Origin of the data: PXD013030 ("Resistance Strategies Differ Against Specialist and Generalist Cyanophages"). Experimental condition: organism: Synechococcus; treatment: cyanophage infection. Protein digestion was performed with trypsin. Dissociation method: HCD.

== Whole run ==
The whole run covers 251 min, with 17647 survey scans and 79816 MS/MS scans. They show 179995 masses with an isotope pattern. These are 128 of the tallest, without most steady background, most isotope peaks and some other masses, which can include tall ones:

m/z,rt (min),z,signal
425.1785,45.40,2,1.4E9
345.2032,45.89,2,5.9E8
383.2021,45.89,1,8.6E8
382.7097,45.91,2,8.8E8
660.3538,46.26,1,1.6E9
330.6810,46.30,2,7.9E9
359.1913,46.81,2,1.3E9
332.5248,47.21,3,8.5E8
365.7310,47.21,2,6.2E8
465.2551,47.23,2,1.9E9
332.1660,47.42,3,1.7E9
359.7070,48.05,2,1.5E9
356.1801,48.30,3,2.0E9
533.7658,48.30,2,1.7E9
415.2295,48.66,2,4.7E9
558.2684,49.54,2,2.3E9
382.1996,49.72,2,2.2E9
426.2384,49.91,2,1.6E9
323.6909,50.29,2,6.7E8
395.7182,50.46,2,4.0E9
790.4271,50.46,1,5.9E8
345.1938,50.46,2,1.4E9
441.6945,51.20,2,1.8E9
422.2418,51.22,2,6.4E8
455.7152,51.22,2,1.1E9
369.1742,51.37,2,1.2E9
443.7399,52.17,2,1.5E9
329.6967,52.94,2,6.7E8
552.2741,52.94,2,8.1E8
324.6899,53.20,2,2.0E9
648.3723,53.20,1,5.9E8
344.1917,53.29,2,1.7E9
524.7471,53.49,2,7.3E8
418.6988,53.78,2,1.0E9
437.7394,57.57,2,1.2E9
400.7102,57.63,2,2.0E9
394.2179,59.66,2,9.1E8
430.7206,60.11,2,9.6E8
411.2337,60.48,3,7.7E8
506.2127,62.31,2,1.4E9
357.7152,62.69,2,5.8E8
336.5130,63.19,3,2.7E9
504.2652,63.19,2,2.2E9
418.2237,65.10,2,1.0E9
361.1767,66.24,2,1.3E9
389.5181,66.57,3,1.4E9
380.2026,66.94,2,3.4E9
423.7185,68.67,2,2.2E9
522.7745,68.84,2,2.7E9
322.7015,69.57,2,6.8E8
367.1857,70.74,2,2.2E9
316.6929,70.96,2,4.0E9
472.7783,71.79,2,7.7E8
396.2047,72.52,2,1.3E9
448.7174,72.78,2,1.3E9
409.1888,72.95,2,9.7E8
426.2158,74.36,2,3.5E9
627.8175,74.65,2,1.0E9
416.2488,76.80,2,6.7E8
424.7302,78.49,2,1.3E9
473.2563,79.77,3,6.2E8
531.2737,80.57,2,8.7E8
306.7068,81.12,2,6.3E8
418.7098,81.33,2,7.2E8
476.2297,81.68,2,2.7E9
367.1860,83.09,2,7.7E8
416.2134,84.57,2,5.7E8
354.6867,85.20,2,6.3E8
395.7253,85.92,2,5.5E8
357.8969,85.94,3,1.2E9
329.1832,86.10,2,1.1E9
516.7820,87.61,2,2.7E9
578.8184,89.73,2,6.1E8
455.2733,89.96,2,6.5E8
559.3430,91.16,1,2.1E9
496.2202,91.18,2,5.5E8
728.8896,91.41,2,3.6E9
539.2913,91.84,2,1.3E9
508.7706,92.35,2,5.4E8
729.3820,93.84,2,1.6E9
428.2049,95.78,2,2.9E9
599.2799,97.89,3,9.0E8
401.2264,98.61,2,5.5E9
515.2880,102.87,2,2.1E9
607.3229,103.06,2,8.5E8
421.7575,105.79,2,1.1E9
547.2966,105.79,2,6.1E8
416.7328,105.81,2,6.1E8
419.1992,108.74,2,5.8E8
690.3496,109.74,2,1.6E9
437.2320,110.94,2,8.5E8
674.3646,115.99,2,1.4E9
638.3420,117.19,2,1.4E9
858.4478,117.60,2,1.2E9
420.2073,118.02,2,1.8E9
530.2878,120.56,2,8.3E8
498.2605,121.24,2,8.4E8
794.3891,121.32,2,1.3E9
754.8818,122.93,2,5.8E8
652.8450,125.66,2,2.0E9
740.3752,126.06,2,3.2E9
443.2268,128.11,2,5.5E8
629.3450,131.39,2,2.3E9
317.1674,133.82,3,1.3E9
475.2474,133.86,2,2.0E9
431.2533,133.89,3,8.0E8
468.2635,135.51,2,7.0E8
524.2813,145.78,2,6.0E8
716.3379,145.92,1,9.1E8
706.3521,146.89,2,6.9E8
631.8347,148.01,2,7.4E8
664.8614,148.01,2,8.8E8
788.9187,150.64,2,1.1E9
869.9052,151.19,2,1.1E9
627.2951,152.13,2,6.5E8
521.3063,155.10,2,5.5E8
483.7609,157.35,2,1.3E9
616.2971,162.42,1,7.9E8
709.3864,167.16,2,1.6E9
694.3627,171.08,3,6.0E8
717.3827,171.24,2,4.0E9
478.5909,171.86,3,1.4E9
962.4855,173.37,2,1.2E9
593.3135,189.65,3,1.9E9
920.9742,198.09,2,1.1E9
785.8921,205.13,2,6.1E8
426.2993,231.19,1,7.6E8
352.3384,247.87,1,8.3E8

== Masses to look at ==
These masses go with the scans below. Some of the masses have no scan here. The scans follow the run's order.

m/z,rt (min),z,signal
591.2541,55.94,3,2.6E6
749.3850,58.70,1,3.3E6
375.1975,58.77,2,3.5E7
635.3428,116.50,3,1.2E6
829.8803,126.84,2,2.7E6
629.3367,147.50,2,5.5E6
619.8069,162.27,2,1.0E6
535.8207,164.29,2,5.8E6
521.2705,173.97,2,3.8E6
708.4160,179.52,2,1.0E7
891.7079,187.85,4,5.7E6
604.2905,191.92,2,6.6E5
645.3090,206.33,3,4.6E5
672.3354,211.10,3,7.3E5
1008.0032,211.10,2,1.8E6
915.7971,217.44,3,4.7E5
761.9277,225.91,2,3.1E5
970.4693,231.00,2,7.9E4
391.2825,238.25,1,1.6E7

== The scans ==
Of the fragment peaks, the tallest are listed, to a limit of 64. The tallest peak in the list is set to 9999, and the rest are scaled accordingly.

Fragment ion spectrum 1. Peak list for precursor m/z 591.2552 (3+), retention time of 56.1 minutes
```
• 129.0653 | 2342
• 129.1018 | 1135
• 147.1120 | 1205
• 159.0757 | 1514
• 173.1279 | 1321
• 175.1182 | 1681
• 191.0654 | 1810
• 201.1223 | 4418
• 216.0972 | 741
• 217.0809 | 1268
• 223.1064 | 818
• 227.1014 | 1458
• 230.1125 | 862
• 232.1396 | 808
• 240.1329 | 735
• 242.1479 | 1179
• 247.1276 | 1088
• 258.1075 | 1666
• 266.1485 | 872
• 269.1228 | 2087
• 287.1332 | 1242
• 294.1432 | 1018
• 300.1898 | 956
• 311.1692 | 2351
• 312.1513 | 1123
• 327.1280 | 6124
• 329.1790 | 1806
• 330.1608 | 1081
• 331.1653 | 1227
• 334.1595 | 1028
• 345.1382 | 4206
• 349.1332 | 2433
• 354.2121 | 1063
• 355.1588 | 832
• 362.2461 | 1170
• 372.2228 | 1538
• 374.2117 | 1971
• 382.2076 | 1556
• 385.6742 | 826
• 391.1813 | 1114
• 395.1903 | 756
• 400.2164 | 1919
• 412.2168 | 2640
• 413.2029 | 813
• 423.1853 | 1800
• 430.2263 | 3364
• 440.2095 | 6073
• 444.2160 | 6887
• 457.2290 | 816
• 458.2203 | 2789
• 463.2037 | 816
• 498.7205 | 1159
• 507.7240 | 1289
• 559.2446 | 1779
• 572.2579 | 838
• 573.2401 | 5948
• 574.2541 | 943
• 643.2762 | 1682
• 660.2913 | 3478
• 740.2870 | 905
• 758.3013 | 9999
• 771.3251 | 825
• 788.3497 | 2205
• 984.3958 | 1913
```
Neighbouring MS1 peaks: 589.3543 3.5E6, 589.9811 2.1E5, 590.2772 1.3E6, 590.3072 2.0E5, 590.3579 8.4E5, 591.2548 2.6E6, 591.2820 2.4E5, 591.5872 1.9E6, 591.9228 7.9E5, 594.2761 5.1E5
Fragment matches: 232.14 -> y2 +RG, 444.22 -> y4 +PD, 559.24 -> y5 +D, 660.29 -> y6 +T, 788.35 -> y7 +Q, 507.72 -> y9++ +PE, 643.28 -> b6, 758.30 -> b7 +D, 984.40 -> b9 +PE, 771.33 -> y7-NH3, 385.67 -> y7-H2O++, 498.72 -> y9-H2O++, 740.29 -> b7-H2O, 327.13 -> int(QTD-H2O), 345.14 -> int(QTD), 355.16 -> int(PEQ)
Suggested sequence: NRGEGEDPEQTDPDRG (fairly high, 90%)

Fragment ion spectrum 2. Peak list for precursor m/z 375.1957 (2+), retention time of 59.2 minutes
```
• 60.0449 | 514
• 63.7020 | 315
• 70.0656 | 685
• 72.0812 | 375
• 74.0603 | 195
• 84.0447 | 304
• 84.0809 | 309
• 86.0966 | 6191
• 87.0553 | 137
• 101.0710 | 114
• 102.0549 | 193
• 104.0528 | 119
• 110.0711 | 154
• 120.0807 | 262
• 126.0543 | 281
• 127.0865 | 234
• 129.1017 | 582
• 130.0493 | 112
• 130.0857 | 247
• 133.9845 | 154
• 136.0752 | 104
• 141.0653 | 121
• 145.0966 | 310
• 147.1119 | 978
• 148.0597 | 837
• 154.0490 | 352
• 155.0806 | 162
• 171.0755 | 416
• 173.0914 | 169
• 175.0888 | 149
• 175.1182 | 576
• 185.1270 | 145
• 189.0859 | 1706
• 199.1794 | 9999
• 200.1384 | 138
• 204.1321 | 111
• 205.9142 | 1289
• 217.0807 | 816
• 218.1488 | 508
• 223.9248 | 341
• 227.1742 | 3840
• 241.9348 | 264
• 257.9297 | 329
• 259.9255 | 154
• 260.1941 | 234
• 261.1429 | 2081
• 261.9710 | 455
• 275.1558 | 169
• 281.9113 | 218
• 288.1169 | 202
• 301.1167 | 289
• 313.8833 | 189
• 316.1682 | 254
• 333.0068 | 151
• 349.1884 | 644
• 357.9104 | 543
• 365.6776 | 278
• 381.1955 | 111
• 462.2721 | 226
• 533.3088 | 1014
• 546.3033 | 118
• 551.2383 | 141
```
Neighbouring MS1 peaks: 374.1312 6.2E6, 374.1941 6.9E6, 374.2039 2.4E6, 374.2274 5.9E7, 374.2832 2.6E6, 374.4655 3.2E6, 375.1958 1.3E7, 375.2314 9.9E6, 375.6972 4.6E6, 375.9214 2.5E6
Fragment matches: 147.11 -> y1 +K, 218.15 -> y2 +A, 349.19 -> y3 +M, 462.27 -> y4 +I, 533.31 -> y5 +A, 217.08 -> b2 +SE, 288.12 -> b3 +A, 129.10 -> y1-H2O, 130.09 -> y1-NH3, 200.14 -> y2-H2O, 60.04 -> a1, 189.09 -> a2, 316.17 -> int(AIM), 84.04 -> immonium E-H2O, 84.08 -> immonium K-NH3, 86.10 -> immonium L/I, 102.05 -> immonium E, 104.05 -> immonium M
Suggested sequence: SEAIMAK (high, 99%)

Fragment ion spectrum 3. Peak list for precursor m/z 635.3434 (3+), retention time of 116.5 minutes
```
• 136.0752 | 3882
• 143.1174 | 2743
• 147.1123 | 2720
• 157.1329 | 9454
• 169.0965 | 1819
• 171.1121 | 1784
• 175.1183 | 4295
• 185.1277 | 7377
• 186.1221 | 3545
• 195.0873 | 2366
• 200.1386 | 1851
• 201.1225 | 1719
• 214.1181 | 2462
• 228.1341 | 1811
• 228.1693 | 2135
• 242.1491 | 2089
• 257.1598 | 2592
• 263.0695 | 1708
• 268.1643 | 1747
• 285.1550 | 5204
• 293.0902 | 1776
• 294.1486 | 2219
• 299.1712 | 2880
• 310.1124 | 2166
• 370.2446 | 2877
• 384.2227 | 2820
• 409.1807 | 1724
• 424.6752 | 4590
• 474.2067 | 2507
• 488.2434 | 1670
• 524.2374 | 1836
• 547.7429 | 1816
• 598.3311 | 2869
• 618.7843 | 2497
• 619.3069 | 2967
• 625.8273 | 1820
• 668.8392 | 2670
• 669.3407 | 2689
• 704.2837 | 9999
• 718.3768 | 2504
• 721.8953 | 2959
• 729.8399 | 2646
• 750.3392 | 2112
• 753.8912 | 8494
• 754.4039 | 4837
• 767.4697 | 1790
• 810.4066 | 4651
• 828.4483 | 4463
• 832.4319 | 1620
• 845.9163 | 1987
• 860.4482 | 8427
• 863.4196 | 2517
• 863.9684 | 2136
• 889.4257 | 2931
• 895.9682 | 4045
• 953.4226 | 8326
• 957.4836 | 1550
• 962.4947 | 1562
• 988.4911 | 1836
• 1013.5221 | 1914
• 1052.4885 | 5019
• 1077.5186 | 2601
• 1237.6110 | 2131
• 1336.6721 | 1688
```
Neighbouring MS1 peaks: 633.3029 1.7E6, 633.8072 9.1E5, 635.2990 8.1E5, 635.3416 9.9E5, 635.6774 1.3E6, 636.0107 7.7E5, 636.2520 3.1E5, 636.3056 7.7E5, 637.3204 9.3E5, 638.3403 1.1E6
Fragment matches: 147.11 -> y1 +K, 294.15 -> y2 +M(+15.99), 524.24 -> y4 +TE, 953.42 -> y9, 1052.49 -> y10 +V, 1237.61 -> y11 +K(+57.02), 619.31 -> y11++, 1336.67 -> y12 +V, 668.84 -> y12++, 718.38 -> y13++ +V, 753.89 -> y14++ +A, 860.45 -> y17++ +GGV, 895.97 -> y18++ +A, 185.13 -> b2 +LA, 242.15 -> b3 +G, 299.17 -> b4 +G, 889.43 -> y9-CH4SO, 988.49 -> y10-CH4SO, 721.90 -> y14-CH4SO++, 828.45 -> y17-CH4SO++, 863.97 -> y18-CH4SO++, 157.13 -> a2, 214.12 -> int(GGV), 228.13 -> int(GVA), 285.16 -> int(AGGV), 669.34 -> y12++ isotope
Suggested sequence: LAGGVAVVK(+57.02)VGAATETEM(+15.99)K (fairly high, 90%)

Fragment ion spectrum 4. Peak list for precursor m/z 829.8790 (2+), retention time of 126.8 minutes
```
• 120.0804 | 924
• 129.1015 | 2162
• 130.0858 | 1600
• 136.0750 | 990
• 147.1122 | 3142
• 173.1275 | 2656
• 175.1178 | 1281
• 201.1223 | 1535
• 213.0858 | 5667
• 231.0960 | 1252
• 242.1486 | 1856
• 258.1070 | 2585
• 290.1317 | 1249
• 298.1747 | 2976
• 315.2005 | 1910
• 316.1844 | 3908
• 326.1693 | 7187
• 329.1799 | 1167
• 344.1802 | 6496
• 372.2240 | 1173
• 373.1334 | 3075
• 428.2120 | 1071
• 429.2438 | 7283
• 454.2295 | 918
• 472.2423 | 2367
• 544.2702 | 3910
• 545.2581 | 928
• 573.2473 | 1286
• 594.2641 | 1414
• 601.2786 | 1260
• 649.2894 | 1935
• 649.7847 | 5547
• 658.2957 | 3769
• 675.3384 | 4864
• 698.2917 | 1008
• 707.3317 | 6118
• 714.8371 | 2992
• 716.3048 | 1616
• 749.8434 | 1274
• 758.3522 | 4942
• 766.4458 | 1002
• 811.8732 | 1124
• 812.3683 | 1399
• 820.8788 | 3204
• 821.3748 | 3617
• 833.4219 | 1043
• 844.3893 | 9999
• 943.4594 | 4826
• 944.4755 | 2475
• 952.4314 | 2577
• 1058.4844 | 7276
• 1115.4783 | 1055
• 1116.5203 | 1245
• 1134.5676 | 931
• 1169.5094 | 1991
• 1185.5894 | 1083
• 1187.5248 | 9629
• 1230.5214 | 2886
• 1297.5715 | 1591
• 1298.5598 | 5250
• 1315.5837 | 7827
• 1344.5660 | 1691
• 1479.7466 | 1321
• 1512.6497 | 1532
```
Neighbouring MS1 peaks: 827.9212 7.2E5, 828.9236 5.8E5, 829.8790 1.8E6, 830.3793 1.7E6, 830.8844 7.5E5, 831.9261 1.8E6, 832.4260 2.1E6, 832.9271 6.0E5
Fragment matches: 147.11 -> y1 +K, 315.20 -> y3 +PA, 372.22 -> y4 +G, 429.24 -> y5 +G, 544.27 -> y6 +D, 707.33 -> y7 +Y, 844.39 -> y8 +H, 943.46 -> y9 +V, 1058.48 -> y10 +D, 1187.52 -> y11 +E, 594.26 -> y11++, 1315.58 -> y12 +Q, 658.30 -> y12++, 714.84 -> y13++ +I, 758.35 -> y14++ +S, 231.10 -> b2 +(+42.01)-TS, 344.18 -> b3 +I, 472.24 -> b4 +Q, 601.28 -> b5 +E, 716.30 -> b6 +D, 952.43 -> b8 +VH, 1230.52 -> b10 +YD, 1344.57 -> b12 +GG, 1512.65 -> b14 +PA, 129.10 -> y1-H2O, 130.09 -> y1-NH3, 201.12 -> y2-NH3, 298.17 -> y3-NH3, 1169.51 -> y11-H2O, 1297.57 -> y12-H2O, 1298.56 -> y12-NH3, 649.29 -> y12-H2O++, 649.78 -> y12-NH3++, 749.84 -> y14-NH3++, 213.09 -> b2-H2O, 326.17 -> b3-H2O, 454.23 -> b4-H2O, 698.29 -> b6-H2O, 316.18 -> a3, 820.88 -> parent-H2O++, 821.37 -> parent-NH3++, 242.15 -> int(IQ), 258.11 -> int(QE), 329.18 -> int(SIQ), 373.13 -> int(QED), 136.08 -> immonium Y
Suggested sequence: (+42.01)-TSIQEDVHYDGGPAK (fairly high, 90%)

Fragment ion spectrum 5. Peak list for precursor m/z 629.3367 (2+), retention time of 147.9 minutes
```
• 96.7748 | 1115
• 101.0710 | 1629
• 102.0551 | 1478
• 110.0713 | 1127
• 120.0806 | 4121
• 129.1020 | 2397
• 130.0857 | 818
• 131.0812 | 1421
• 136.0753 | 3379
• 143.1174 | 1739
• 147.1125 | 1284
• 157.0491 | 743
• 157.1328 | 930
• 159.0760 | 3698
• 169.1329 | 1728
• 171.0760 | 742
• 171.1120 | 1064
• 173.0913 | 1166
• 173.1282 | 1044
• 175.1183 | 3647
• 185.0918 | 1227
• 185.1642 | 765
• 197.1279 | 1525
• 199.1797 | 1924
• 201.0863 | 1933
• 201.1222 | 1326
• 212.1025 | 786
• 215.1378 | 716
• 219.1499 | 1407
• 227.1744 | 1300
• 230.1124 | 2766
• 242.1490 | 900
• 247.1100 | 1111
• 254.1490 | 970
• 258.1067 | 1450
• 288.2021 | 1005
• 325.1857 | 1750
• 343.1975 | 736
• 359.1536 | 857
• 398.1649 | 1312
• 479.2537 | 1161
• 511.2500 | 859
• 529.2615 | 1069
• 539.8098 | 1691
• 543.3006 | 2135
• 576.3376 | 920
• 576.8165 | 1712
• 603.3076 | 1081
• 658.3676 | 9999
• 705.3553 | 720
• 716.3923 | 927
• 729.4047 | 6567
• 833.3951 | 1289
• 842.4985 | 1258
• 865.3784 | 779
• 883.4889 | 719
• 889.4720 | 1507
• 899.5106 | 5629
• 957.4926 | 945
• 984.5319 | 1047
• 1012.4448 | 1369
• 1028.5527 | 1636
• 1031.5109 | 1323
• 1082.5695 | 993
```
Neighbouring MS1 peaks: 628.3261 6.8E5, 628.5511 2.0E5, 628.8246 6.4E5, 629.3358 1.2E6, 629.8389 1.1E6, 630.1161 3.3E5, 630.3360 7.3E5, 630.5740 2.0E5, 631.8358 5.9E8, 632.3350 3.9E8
Fragment matches: 175.12 -> y1 +R, 658.37 -> y6, 729.40 -> y7 +A, 899.51 -> y9 +GL, 1028.55 -> y10 +E, 159.08 -> b2 +SA, 230.11 -> b3 +A, 359.15 -> b4 +E, 529.26 -> b6 +GL, 1082.57 -> y11-NH3, 576.82 -> y12-H2O++, 212.10 -> b3-H2O, 398.16 -> b5-H2O, 511.25 -> b6-H2O, 131.08 -> a2, 143.12 -> int(GL-CO), 171.11 -> int(GL), 173.09 -> int(AE-CO), 201.09 -> int(AE), 242.15 -> int(GLA), 258.11 -> int(AEG), 102.06 -> immonium E
Suggested sequence: SAAEGLAPALMAR (high, 99%)

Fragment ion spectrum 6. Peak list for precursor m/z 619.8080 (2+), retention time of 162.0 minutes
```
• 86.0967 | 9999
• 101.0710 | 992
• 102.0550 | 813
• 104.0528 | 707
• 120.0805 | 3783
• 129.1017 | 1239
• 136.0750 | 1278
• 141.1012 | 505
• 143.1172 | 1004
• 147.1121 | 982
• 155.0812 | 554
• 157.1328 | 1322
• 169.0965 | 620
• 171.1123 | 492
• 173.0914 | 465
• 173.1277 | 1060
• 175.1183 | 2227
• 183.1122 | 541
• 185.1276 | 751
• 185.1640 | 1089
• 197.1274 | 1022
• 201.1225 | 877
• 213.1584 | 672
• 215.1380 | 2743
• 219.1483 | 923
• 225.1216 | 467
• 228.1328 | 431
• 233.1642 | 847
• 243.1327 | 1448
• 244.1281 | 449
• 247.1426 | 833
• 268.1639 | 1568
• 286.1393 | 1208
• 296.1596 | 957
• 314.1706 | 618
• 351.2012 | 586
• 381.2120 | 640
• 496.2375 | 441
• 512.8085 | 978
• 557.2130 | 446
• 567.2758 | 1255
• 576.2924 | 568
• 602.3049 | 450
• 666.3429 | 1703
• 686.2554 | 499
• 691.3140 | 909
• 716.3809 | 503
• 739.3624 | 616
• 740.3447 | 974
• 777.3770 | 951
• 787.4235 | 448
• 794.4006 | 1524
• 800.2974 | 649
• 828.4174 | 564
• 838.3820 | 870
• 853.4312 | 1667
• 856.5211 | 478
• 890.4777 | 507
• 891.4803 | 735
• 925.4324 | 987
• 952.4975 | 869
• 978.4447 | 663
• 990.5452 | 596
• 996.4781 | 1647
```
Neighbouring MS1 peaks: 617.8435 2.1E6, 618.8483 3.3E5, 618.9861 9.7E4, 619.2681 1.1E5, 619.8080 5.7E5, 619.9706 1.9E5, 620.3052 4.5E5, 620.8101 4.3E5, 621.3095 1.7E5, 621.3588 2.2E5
Fragment matches: 147.11 -> y1 +K, 381.21 -> y3 +SF, 496.24 -> y4 +D, 567.28 -> y5 +A, 666.34 -> y6 +V, 794.40 -> y7 +Q, 925.43 -> y8 +M, 996.48 -> y9 +A, 243.13 -> b2 +EL, 314.17 -> b3 +A, 129.10 -> y1-H2O, 777.38 -> y7-NH3, 225.12 -> b2-H2O, 296.16 -> b3-H2O, 102.06 -> a1, 215.14 -> a2, 143.12 -> int(VA-CO), 157.13 -> int(LA-CO), 171.11 -> int(VA), 185.13 -> int(LA), 228.13 -> int(QV), 286.14 -> int(VAD), 86.10 -> immonium L/I, 101.07 -> immonium Q, 104.05 -> immonium M, 120.08 -> immonium F
Suggested sequence: ELAMQVADSFK (high, 99%)

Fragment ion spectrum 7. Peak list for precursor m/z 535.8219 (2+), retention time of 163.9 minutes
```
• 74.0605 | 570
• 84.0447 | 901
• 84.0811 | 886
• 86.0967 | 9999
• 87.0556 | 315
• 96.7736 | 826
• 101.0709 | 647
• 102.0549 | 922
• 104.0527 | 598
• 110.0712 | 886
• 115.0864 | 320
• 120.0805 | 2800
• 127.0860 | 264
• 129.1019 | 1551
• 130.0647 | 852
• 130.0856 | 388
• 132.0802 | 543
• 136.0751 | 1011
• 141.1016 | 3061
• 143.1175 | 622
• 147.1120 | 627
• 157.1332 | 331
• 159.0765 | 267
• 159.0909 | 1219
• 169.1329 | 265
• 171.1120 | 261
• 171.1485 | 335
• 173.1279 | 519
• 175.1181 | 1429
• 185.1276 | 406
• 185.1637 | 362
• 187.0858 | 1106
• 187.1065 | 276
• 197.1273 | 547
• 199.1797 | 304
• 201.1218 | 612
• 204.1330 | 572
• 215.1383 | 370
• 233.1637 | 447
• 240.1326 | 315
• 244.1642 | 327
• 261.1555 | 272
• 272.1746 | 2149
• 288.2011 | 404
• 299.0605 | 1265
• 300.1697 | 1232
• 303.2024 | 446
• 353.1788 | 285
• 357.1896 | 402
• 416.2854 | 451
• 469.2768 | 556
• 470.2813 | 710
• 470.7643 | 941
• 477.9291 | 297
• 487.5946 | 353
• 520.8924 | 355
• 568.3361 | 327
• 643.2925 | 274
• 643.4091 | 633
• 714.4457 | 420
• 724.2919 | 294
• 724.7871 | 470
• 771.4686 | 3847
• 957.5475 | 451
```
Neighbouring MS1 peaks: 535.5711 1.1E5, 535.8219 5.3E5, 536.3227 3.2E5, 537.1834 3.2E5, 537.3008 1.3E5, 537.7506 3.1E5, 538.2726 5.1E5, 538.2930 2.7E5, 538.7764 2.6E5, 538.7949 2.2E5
Fragment matches: 147.11 -> y1 +K, 204.13 -> y2 +G, 303.20 -> y3 +V, 416.29 -> y4 +L, 643.41 -> y7 +GAV, 714.45 -> y8 +A, 771.47 -> y9 +G, 957.55 -> y10 +W, 300.17 -> b2 +LW, 357.19 -> b3 +G, 129.10 -> y1-H2O, 130.09 -> y1-NH3, 187.11 -> y2-NH3, 470.76 -> y10-NH3++, 272.17 -> a2, 143.12 -> int(AV-CO), 171.11 -> int(AV), 84.08 -> immonium K-NH3, 86.10 -> immonium L/I, 159.09 -> immonium W
Suggested sequence: LWGAGAVLVGK (high, 99%)

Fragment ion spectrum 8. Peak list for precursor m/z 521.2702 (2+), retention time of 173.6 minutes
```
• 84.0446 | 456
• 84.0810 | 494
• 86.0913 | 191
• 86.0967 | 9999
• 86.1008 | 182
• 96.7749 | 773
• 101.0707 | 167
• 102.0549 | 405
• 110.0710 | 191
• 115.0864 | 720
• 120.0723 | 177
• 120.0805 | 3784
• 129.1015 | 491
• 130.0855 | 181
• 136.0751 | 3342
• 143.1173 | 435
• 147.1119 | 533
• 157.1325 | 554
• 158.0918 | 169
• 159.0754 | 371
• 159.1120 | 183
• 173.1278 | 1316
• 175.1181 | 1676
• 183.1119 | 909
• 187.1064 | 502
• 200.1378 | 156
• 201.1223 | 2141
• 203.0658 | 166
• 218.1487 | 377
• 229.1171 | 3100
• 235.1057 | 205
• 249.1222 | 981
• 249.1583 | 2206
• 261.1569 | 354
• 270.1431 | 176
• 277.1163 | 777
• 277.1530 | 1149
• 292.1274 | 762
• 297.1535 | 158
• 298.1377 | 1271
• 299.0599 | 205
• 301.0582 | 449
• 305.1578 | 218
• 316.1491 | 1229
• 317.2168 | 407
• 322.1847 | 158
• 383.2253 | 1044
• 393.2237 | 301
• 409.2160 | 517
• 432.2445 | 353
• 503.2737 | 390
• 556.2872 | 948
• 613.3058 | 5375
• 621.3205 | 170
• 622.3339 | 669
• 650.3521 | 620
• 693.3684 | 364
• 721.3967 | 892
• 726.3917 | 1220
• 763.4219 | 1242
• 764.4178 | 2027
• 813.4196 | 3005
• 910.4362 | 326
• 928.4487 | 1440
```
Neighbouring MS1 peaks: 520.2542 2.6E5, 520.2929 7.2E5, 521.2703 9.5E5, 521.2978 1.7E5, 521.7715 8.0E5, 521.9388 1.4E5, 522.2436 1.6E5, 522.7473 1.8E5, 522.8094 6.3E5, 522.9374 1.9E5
Fragment matches: 175.12 -> y1 +R, 322.18 -> y2 +F, 409.22 -> y3 +S, 556.29 -> y4 +F, 613.31 -> y5 +G, 726.39 -> y6 +L, 813.42 -> y7 +S, 928.45 -> y8 +D, 229.12 -> b2 +LD, 316.15 -> b3 +S, 158.09 -> y1-NH3, 305.16 -> y2-NH3, 910.44 -> y8-H2O, 298.14 -> b3-H2O, 201.12 -> a2, 203.07 -> int(DS), 235.11 -> int(FS), 292.13 -> int(GFS), 86.10 -> immonium L/I, 120.08 -> immonium F
Suggested sequence: LDSLGFSFR (high, 99%)

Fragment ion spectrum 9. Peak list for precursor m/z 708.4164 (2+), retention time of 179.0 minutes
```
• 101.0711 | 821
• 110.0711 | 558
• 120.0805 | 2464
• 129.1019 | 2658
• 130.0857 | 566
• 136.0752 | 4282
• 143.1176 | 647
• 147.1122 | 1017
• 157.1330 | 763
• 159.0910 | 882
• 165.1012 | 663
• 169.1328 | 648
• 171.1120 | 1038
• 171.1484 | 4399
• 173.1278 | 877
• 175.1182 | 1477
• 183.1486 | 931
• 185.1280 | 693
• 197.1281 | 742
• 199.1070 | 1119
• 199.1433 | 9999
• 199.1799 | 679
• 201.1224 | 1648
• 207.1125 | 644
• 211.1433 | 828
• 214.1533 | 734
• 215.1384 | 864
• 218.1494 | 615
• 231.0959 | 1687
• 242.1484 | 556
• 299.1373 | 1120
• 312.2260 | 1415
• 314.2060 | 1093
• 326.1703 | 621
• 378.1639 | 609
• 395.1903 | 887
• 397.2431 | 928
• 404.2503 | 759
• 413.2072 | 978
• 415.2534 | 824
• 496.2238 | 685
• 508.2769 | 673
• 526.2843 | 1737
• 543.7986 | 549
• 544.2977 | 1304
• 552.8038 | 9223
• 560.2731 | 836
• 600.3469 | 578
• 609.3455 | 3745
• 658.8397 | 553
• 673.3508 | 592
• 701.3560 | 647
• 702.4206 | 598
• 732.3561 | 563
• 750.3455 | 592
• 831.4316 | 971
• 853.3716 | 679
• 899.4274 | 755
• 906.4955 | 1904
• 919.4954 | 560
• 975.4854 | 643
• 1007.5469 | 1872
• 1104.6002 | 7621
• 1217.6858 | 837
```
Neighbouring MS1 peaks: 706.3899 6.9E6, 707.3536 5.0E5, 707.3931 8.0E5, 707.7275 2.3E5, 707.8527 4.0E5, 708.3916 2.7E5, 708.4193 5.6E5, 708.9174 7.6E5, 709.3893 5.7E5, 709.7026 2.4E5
Fragment matches: 147.11 -> y1 +K, 218.15 -> y2 +A, 404.25 -> y4 +SV, 906.50 -> y9, 1007.55 -> y10 +T, 1104.60 -> y11 +P, 552.80 -> y11++, 1217.69 -> y12 +L, 609.35 -> y12++, 199.14 -> b2 +VV, 312.23 -> b3 +L, 129.10 -> y1-H2O, 130.09 -> y1-NH3, 201.12 -> y2-NH3, 543.80 -> y11-H2O++, 171.15 -> a2, 143.12 -> int(VA-CO), 157.13 -> int(AI-CO), 171.11 -> int(VA), 183.15 -> int(LP-CO), 185.13 -> int(AI), 199.11 -> int(PT), 211.14 -> int(LP), 120.08 -> immonium F
Suggested sequence: VVLPTGFNAISVAK (high, 99%)

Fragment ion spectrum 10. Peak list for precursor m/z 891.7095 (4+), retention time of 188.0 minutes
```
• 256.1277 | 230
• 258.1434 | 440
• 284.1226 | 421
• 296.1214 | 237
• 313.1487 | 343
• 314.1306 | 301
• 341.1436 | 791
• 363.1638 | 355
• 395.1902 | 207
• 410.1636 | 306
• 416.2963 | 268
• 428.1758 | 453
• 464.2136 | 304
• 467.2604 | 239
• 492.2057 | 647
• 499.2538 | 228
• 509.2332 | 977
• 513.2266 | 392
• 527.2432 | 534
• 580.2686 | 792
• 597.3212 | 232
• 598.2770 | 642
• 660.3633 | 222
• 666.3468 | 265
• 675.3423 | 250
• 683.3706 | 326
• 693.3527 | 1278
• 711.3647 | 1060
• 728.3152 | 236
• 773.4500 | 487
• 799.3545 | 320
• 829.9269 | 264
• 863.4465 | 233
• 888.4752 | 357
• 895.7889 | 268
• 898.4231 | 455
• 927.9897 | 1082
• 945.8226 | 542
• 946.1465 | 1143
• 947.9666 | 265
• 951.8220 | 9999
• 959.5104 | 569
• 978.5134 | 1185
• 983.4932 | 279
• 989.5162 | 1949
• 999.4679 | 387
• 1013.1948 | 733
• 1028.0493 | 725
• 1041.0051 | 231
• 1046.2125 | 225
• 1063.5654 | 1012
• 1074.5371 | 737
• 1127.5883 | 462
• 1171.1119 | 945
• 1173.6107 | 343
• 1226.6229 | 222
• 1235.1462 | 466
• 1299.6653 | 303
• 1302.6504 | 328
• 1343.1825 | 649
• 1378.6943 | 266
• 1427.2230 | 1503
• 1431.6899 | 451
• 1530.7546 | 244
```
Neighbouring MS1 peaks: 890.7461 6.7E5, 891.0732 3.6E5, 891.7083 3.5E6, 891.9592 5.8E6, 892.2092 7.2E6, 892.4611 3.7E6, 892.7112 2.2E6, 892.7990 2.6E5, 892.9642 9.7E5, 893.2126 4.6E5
Fragment matches: 416.30 -> y3 +LKR, 660.36 -> y5 +ED, 773.45 -> y6 +L, 888.48 -> y7 +D, 959.51 -> y8 +A, 1074.54 -> y9 +D, 1173.61 -> y10 +V, 1302.65 -> y11 +E, 1431.69 -> y12 +E, 1530.75 -> y13 +V, 829.93 -> y14++ +K, 927.99 -> y16++ +PV, 978.51 -> y17++ +T, 1028.05 -> y18++ +V, 1063.57 -> y19++ +A, 1127.59 -> y20++ +Q, 1171.11 -> y21++ +S, 1235.15 -> y22++ +Q, 1299.67 -> y23++ +E, 1343.18 -> y24++ +S, 895.79 -> y24+++, 1378.69 -> y25++ +A, 1427.22 -> y26++ +P, 951.82 -> y26+++, 989.52 -> y27+++ +L, 1013.19 -> y28+++ +A, 1046.21 -> y29+++ +V, 341.14 -> b4, 428.18 -> b5 +S, 527.24 -> b6 +V, 598.28 -> b7 +A, 711.36 -> b8 +L, 1226.62 -> y22-NH3++, 410.16 -> b5-H2O, 509.23 -> b6-H2O, 580.27 -> b7-H2O, 693.35 -> b8-H2O, 313.15 -> a4, 683.37 -> a8, 256.13 -> int(PAS), 258.14 -> int(SVA), 284.12 -> int(GPE), 296.12 -> int(PES-H2O), 314.13 -> int(PES), 513.23 -> int(PASEQ), 597.32 -> int(PESVAL)
Suggested sequence: GGPESVALPASEQSQAVTPVKVEEVDADLEDLKR (high, 99%)

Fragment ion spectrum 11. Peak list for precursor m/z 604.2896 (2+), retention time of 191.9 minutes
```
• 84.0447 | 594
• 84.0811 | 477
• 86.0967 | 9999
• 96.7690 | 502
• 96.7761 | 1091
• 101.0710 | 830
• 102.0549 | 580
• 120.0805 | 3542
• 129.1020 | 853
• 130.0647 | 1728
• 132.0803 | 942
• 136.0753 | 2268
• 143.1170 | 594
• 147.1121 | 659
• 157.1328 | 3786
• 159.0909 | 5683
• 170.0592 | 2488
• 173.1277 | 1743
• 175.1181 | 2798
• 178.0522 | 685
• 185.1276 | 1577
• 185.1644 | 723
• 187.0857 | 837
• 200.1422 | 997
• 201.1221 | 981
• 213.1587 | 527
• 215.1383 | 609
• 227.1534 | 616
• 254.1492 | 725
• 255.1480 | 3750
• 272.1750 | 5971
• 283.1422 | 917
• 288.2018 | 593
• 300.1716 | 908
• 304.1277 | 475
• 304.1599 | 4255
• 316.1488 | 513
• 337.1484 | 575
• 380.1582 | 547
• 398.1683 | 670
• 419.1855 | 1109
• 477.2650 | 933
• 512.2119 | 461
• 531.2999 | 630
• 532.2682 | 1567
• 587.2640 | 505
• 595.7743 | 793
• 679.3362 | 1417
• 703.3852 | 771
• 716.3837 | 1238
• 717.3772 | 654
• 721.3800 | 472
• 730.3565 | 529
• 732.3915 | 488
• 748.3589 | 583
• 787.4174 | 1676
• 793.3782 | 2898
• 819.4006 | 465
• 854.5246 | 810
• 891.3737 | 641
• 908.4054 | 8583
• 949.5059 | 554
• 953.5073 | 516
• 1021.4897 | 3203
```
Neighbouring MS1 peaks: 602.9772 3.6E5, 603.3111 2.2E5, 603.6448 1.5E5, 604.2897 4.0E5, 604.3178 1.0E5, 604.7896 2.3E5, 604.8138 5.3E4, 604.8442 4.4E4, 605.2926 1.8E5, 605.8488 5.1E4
Fragment matches: 175.12 -> y1 +R, 304.16 -> y2 +E, 419.19 -> y3 +D, 532.27 -> y4 +L, 679.34 -> y5 +F, 793.38 -> y6 +N, 908.41 -> y7 +D, 1021.49 -> y8 +L, 300.17 -> b2 +WL, 891.37 -> y7-NH3, 512.21 -> b4-NH3, 272.18 -> a2, 595.77 -> parent-NH3++, 84.04 -> immonium E-H2O, 86.10 -> immonium L/I, 102.05 -> immonium E, 120.08 -> immonium F, 159.09 -> immonium W
Suggested sequence: WLDNFLDER (high, 99%)

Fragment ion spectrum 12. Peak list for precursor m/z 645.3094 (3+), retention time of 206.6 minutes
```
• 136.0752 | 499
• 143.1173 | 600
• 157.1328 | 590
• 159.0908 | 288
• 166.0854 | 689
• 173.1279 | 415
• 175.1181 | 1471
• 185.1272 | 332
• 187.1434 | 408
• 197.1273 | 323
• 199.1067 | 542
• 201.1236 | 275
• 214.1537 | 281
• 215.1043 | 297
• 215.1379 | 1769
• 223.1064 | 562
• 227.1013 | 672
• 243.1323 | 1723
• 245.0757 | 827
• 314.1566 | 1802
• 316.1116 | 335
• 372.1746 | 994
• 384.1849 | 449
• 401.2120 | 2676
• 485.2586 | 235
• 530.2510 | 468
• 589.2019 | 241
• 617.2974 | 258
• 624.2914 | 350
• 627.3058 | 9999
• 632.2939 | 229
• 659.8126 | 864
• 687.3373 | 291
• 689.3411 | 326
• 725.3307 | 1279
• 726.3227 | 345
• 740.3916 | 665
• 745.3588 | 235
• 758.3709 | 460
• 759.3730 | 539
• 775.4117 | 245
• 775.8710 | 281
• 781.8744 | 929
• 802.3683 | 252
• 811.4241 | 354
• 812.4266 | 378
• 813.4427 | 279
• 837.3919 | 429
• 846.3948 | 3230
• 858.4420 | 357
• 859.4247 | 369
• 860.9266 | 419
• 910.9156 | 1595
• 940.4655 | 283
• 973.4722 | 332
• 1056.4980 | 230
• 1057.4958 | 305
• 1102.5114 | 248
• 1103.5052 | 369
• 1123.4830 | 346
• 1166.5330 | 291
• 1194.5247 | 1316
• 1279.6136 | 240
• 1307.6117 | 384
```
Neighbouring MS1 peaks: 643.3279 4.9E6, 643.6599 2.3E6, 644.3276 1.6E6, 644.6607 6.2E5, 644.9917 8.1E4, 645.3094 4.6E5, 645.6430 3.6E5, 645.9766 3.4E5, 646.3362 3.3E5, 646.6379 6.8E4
Fragment matches: 175.12 -> y1 +R, 401.21 -> y3 +PE, 530.25 -> y4 +E, 627.31 -> y5 +P, 314.16 -> y5++, 740.39 -> y6 +I, 811.42 -> y7 +A, 940.47 -> y8 +E, 624.29 -> y11++ +AVD(+21.98), 659.81 -> y12++ +A, 725.33 -> y13++ +M, 781.87 -> y14++ +L, 846.39 -> y15++ +E, 910.92 -> y16++ +E, 243.13 -> b2 +IE, 372.17 -> b3 +E, 485.26 -> b4 +L, 687.34 -> b6 +MA, 758.37 -> b7 +A, 1123.48 -> b10 +VD(+21.98)E, 1194.52 -> b11 +A, 1307.61 -> b12 +I, 384.18 -> y3-NH3, 837.39 -> y15-H2O++, 215.14 -> a2, 1166.53 -> a11, 1279.61 -> a12, 157.13 -> int(AI-CO), 185.13 -> int(AI), 199.11 -> int(PE-CO), 227.10 -> int(PE)
Suggested sequence: IEELMAAVDEAIPEPER, carrying a sodium ion in place of a proton (+21.982 Da) at an undetermined site (fairly high, 90%)

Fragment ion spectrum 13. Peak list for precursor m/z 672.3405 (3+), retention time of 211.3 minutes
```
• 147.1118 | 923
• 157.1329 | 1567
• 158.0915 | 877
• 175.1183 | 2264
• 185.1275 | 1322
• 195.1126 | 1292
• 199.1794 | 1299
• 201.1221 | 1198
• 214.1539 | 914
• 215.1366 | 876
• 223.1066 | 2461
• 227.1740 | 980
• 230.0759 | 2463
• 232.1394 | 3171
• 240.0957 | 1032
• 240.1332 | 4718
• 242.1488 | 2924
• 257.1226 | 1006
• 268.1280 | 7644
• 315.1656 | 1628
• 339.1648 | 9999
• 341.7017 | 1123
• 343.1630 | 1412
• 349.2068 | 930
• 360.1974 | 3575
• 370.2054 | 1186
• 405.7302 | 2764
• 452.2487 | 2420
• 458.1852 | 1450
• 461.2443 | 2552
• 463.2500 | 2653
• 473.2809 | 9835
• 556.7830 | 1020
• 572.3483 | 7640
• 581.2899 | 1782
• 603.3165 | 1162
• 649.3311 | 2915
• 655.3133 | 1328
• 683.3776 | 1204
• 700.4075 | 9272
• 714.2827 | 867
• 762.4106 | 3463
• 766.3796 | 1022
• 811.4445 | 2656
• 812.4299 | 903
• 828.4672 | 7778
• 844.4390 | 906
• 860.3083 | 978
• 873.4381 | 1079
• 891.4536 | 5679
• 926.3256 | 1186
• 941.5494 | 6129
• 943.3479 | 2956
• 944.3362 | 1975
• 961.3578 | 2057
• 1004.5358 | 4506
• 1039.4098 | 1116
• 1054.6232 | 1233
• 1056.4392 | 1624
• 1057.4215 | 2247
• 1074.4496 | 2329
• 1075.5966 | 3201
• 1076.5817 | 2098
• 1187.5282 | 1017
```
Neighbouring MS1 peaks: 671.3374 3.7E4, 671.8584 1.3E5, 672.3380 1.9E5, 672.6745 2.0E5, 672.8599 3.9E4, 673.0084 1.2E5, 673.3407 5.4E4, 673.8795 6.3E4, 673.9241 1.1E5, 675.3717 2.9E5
Fragment matches: 175.12 -> y1 +R, 232.14 -> y2 +G, 360.20 -> y3 +Q, 473.28 -> y4 +L, 572.35 -> y5 +V, 700.41 -> y6 +Q, 828.47 -> y7 +Q, 941.55 -> y8 +L, 1054.62 -> y9 +I, 230.08 -> b3 +GGD, 343.16 -> b4 +L, 458.19 -> b5 +D, 860.31 -> b8 +C(+57.02)NQ, 961.36 -> b9 +T, 1074.45 -> b10 +I, 1187.53 -> b11 +L, 158.09 -> y1-NH3, 683.38 -> y6-NH3, 811.44 -> y7-NH3, 943.35 -> b9-H2O, 944.34 -> b9-NH3, 1056.44 -> b10-H2O, 1057.42 -> b10-NH3, 315.17 -> a4, 199.18 -> int(IL-CO), 214.15 -> int(LQ-CO), 215.14 -> int(TI), 227.17 -> int(IL), 242.15 -> int(LQ), 257.12 -> int(QQ), 370.21 -> int(LQQ)
Suggested sequence: GGDLDC(+57.02)NQTILQQVLQGR (fairly high, 90%)

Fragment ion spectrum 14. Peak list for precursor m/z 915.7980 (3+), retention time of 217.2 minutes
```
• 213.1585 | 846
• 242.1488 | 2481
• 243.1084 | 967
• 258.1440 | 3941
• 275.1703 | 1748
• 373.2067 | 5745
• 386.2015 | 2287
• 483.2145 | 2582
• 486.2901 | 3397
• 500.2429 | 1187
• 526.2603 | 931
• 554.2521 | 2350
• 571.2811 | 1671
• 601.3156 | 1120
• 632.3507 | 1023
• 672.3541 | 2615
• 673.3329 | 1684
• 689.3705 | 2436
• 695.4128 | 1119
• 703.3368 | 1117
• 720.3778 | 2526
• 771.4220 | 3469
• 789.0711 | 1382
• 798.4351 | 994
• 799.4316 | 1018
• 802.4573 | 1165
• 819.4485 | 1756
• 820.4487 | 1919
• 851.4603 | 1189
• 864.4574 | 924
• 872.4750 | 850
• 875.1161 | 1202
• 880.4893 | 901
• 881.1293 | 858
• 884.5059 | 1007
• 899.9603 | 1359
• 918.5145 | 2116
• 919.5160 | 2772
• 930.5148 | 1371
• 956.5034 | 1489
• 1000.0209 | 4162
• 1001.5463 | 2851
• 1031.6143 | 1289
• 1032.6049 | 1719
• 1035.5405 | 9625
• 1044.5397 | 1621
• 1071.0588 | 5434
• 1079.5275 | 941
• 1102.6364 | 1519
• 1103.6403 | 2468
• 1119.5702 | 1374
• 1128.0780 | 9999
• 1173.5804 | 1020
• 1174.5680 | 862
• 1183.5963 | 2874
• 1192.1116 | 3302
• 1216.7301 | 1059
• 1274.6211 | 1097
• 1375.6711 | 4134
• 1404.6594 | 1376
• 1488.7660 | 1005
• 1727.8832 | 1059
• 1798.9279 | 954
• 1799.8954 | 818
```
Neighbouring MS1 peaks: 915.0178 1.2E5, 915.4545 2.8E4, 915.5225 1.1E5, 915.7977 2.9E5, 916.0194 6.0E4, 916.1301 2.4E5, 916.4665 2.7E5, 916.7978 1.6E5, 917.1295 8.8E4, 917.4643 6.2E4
Fragment matches: 1404.66 -> y13, 242.15 -> b2 +QL, 258.14 -> y2-H2O
Suggested sequence: QLWPSTEIVGVEPVDADAMTQSLEK picked at isotope +2 (low, 45%); else YLHHYNFPPFSVGEVRPMRSPGR picked at isotope +2 (very low, 15%); else something else (low, 40%)
More than one peptide fits the precursor and some of the fragments.

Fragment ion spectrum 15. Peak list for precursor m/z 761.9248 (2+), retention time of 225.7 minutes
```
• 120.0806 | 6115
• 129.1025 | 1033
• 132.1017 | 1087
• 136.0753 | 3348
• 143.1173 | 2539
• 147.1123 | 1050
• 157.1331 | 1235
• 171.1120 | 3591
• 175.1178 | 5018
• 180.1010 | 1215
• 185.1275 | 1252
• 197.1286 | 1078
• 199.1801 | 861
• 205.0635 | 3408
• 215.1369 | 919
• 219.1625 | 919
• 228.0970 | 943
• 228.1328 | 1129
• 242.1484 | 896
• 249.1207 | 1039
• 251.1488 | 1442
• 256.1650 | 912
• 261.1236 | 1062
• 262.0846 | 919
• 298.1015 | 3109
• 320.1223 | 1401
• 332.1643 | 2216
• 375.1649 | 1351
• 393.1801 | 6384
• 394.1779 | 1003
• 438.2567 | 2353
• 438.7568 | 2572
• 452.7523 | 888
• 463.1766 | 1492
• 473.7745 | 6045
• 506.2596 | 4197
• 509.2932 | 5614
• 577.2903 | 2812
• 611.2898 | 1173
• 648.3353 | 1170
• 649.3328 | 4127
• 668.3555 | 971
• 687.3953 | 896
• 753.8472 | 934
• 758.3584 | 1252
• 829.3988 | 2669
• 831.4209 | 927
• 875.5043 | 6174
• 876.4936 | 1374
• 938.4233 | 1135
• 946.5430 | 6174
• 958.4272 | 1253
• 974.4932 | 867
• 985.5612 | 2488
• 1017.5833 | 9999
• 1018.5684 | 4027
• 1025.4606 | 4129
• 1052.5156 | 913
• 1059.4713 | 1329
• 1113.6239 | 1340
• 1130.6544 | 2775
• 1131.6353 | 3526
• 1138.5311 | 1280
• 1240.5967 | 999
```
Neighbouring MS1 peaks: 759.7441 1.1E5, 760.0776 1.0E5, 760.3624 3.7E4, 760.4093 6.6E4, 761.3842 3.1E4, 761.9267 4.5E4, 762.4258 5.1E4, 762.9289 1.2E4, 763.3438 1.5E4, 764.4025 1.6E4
Fragment matches: 132.10 -> y1 +L, 393.18 -> y4 +M(+15.99)GG, 506.26 -> y5 +L, 577.29 -> y6 +A, 648.34 -> y7 +A, 251.15 -> b2 +LH, 649.33 -> b6, 875.50 -> b8 +LL, 438.26 -> b8++, 946.54 -> b9 +A, 473.77 -> b9++, 1017.58 -> b10 +A, 509.29 -> b10++, 1130.65 -> b11 +L, 171.11 -> y2-H2O, 228.13 -> y3-H2O, 375.16 -> y4-H2O, 1113.62 -> b11-NH3, 157.13 -> int(AL-CO), 185.13 -> int(AL), 205.06 -> int(M(+15.99)G), 256.17 -> int(LAA), 261.12 -> int(LM(+15.99)), 262.08 -> int(M(+15.99)GG), 332.16 -> int(ALM(+15.99)), 438.76 -> b8++ isotope
Suggested sequence: LHAQQALLAALM(+15.99)GGL (high, 99%)

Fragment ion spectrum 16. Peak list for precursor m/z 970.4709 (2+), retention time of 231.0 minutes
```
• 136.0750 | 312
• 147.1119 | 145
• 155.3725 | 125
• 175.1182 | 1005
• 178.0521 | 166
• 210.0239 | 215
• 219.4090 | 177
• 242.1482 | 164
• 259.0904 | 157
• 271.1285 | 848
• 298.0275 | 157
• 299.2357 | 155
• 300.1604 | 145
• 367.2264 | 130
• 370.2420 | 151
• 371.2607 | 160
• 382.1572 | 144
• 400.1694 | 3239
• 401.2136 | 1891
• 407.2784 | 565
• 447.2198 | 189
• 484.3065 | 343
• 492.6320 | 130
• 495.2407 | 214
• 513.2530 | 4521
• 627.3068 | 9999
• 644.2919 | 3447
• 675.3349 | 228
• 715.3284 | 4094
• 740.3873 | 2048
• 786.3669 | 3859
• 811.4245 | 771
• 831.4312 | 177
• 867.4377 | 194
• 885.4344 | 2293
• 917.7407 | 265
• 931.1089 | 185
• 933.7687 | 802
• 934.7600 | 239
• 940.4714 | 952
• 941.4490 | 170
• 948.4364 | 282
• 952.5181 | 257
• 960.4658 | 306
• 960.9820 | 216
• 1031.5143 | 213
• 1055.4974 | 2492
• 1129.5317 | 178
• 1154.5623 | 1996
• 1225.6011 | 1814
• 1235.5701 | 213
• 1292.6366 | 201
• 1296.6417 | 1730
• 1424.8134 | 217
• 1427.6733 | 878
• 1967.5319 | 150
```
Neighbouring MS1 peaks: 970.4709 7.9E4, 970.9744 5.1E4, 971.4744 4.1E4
Compared with scan 12, this peptide measures about 6.02 Da heavier. The peaks in common include scan 12's y1, y3, y5, y6, y7 and y8.
Fragment matches: 175.12 -> y1 +R, 401.21 -> y3 +PE, 627.31 -> y5 +PE, 740.39 -> y6 +I, 811.42 -> y7 +A, 940.47 -> y8 +E, 1055.50 -> y9 +D, 1154.56 -> y10 +V, 1225.60 -> y11 +A, 1296.64 -> y12 +A, 1427.67 -> y13 +M, 271.13 -> b2 +(+27.99)-IE, 400.17 -> b3 +E, 513.25 -> b4 +L, 644.29 -> b5 +M, 715.33 -> b6 +A, 786.37 -> b7 +A, 885.43 -> b8 +V, 382.16 -> b3-H2O, 495.24 -> b4-H2O, 242.15 -> int(AAV), 259.09 -> int(EE)
Suggested sequence: (+27.99)-IEELMAAVDEAIPEPER (fairly high, 90%)

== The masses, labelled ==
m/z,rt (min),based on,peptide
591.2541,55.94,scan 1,NRGEGEDPEQTDPDRG
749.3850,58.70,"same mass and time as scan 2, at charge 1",SEAIMAK
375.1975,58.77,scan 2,SEAIMAK
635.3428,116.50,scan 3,LAGGVAVVK(+57.02)VGAATETEM(+15.99)K
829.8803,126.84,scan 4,(+42.01)-TSIQEDVHYDGGPAK
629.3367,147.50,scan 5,SAAEGLAPALMAR
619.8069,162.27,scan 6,ELAMQVADSFK
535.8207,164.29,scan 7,LWGAGAVLVGK
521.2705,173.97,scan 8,LDSLGFSFR
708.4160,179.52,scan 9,VVLPTGFNAISVAK
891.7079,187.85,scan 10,GGPESVALPASEQSQAVTPVKVEEVDADLEDLKR
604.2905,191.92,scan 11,WLDNFLDER
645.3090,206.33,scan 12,"IEELMAAVDEAIPEPER plus a sodium ion in place of a proton (+21.982 Da), site not determined"
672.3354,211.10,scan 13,GGDLDC(+57.02)NQTILQQVLQGR
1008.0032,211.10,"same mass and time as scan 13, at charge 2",GGDLDC(+57.02)NQTILQQVLQGR
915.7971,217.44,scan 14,QLWPSTEIVGVEPVDADAMTQSLEK picked at isotope +2 (only a guess)
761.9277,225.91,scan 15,LHAQQALLAALM(+15.99)GGL
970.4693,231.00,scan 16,(+27.99)-IEELMAAVDEAIPEPER
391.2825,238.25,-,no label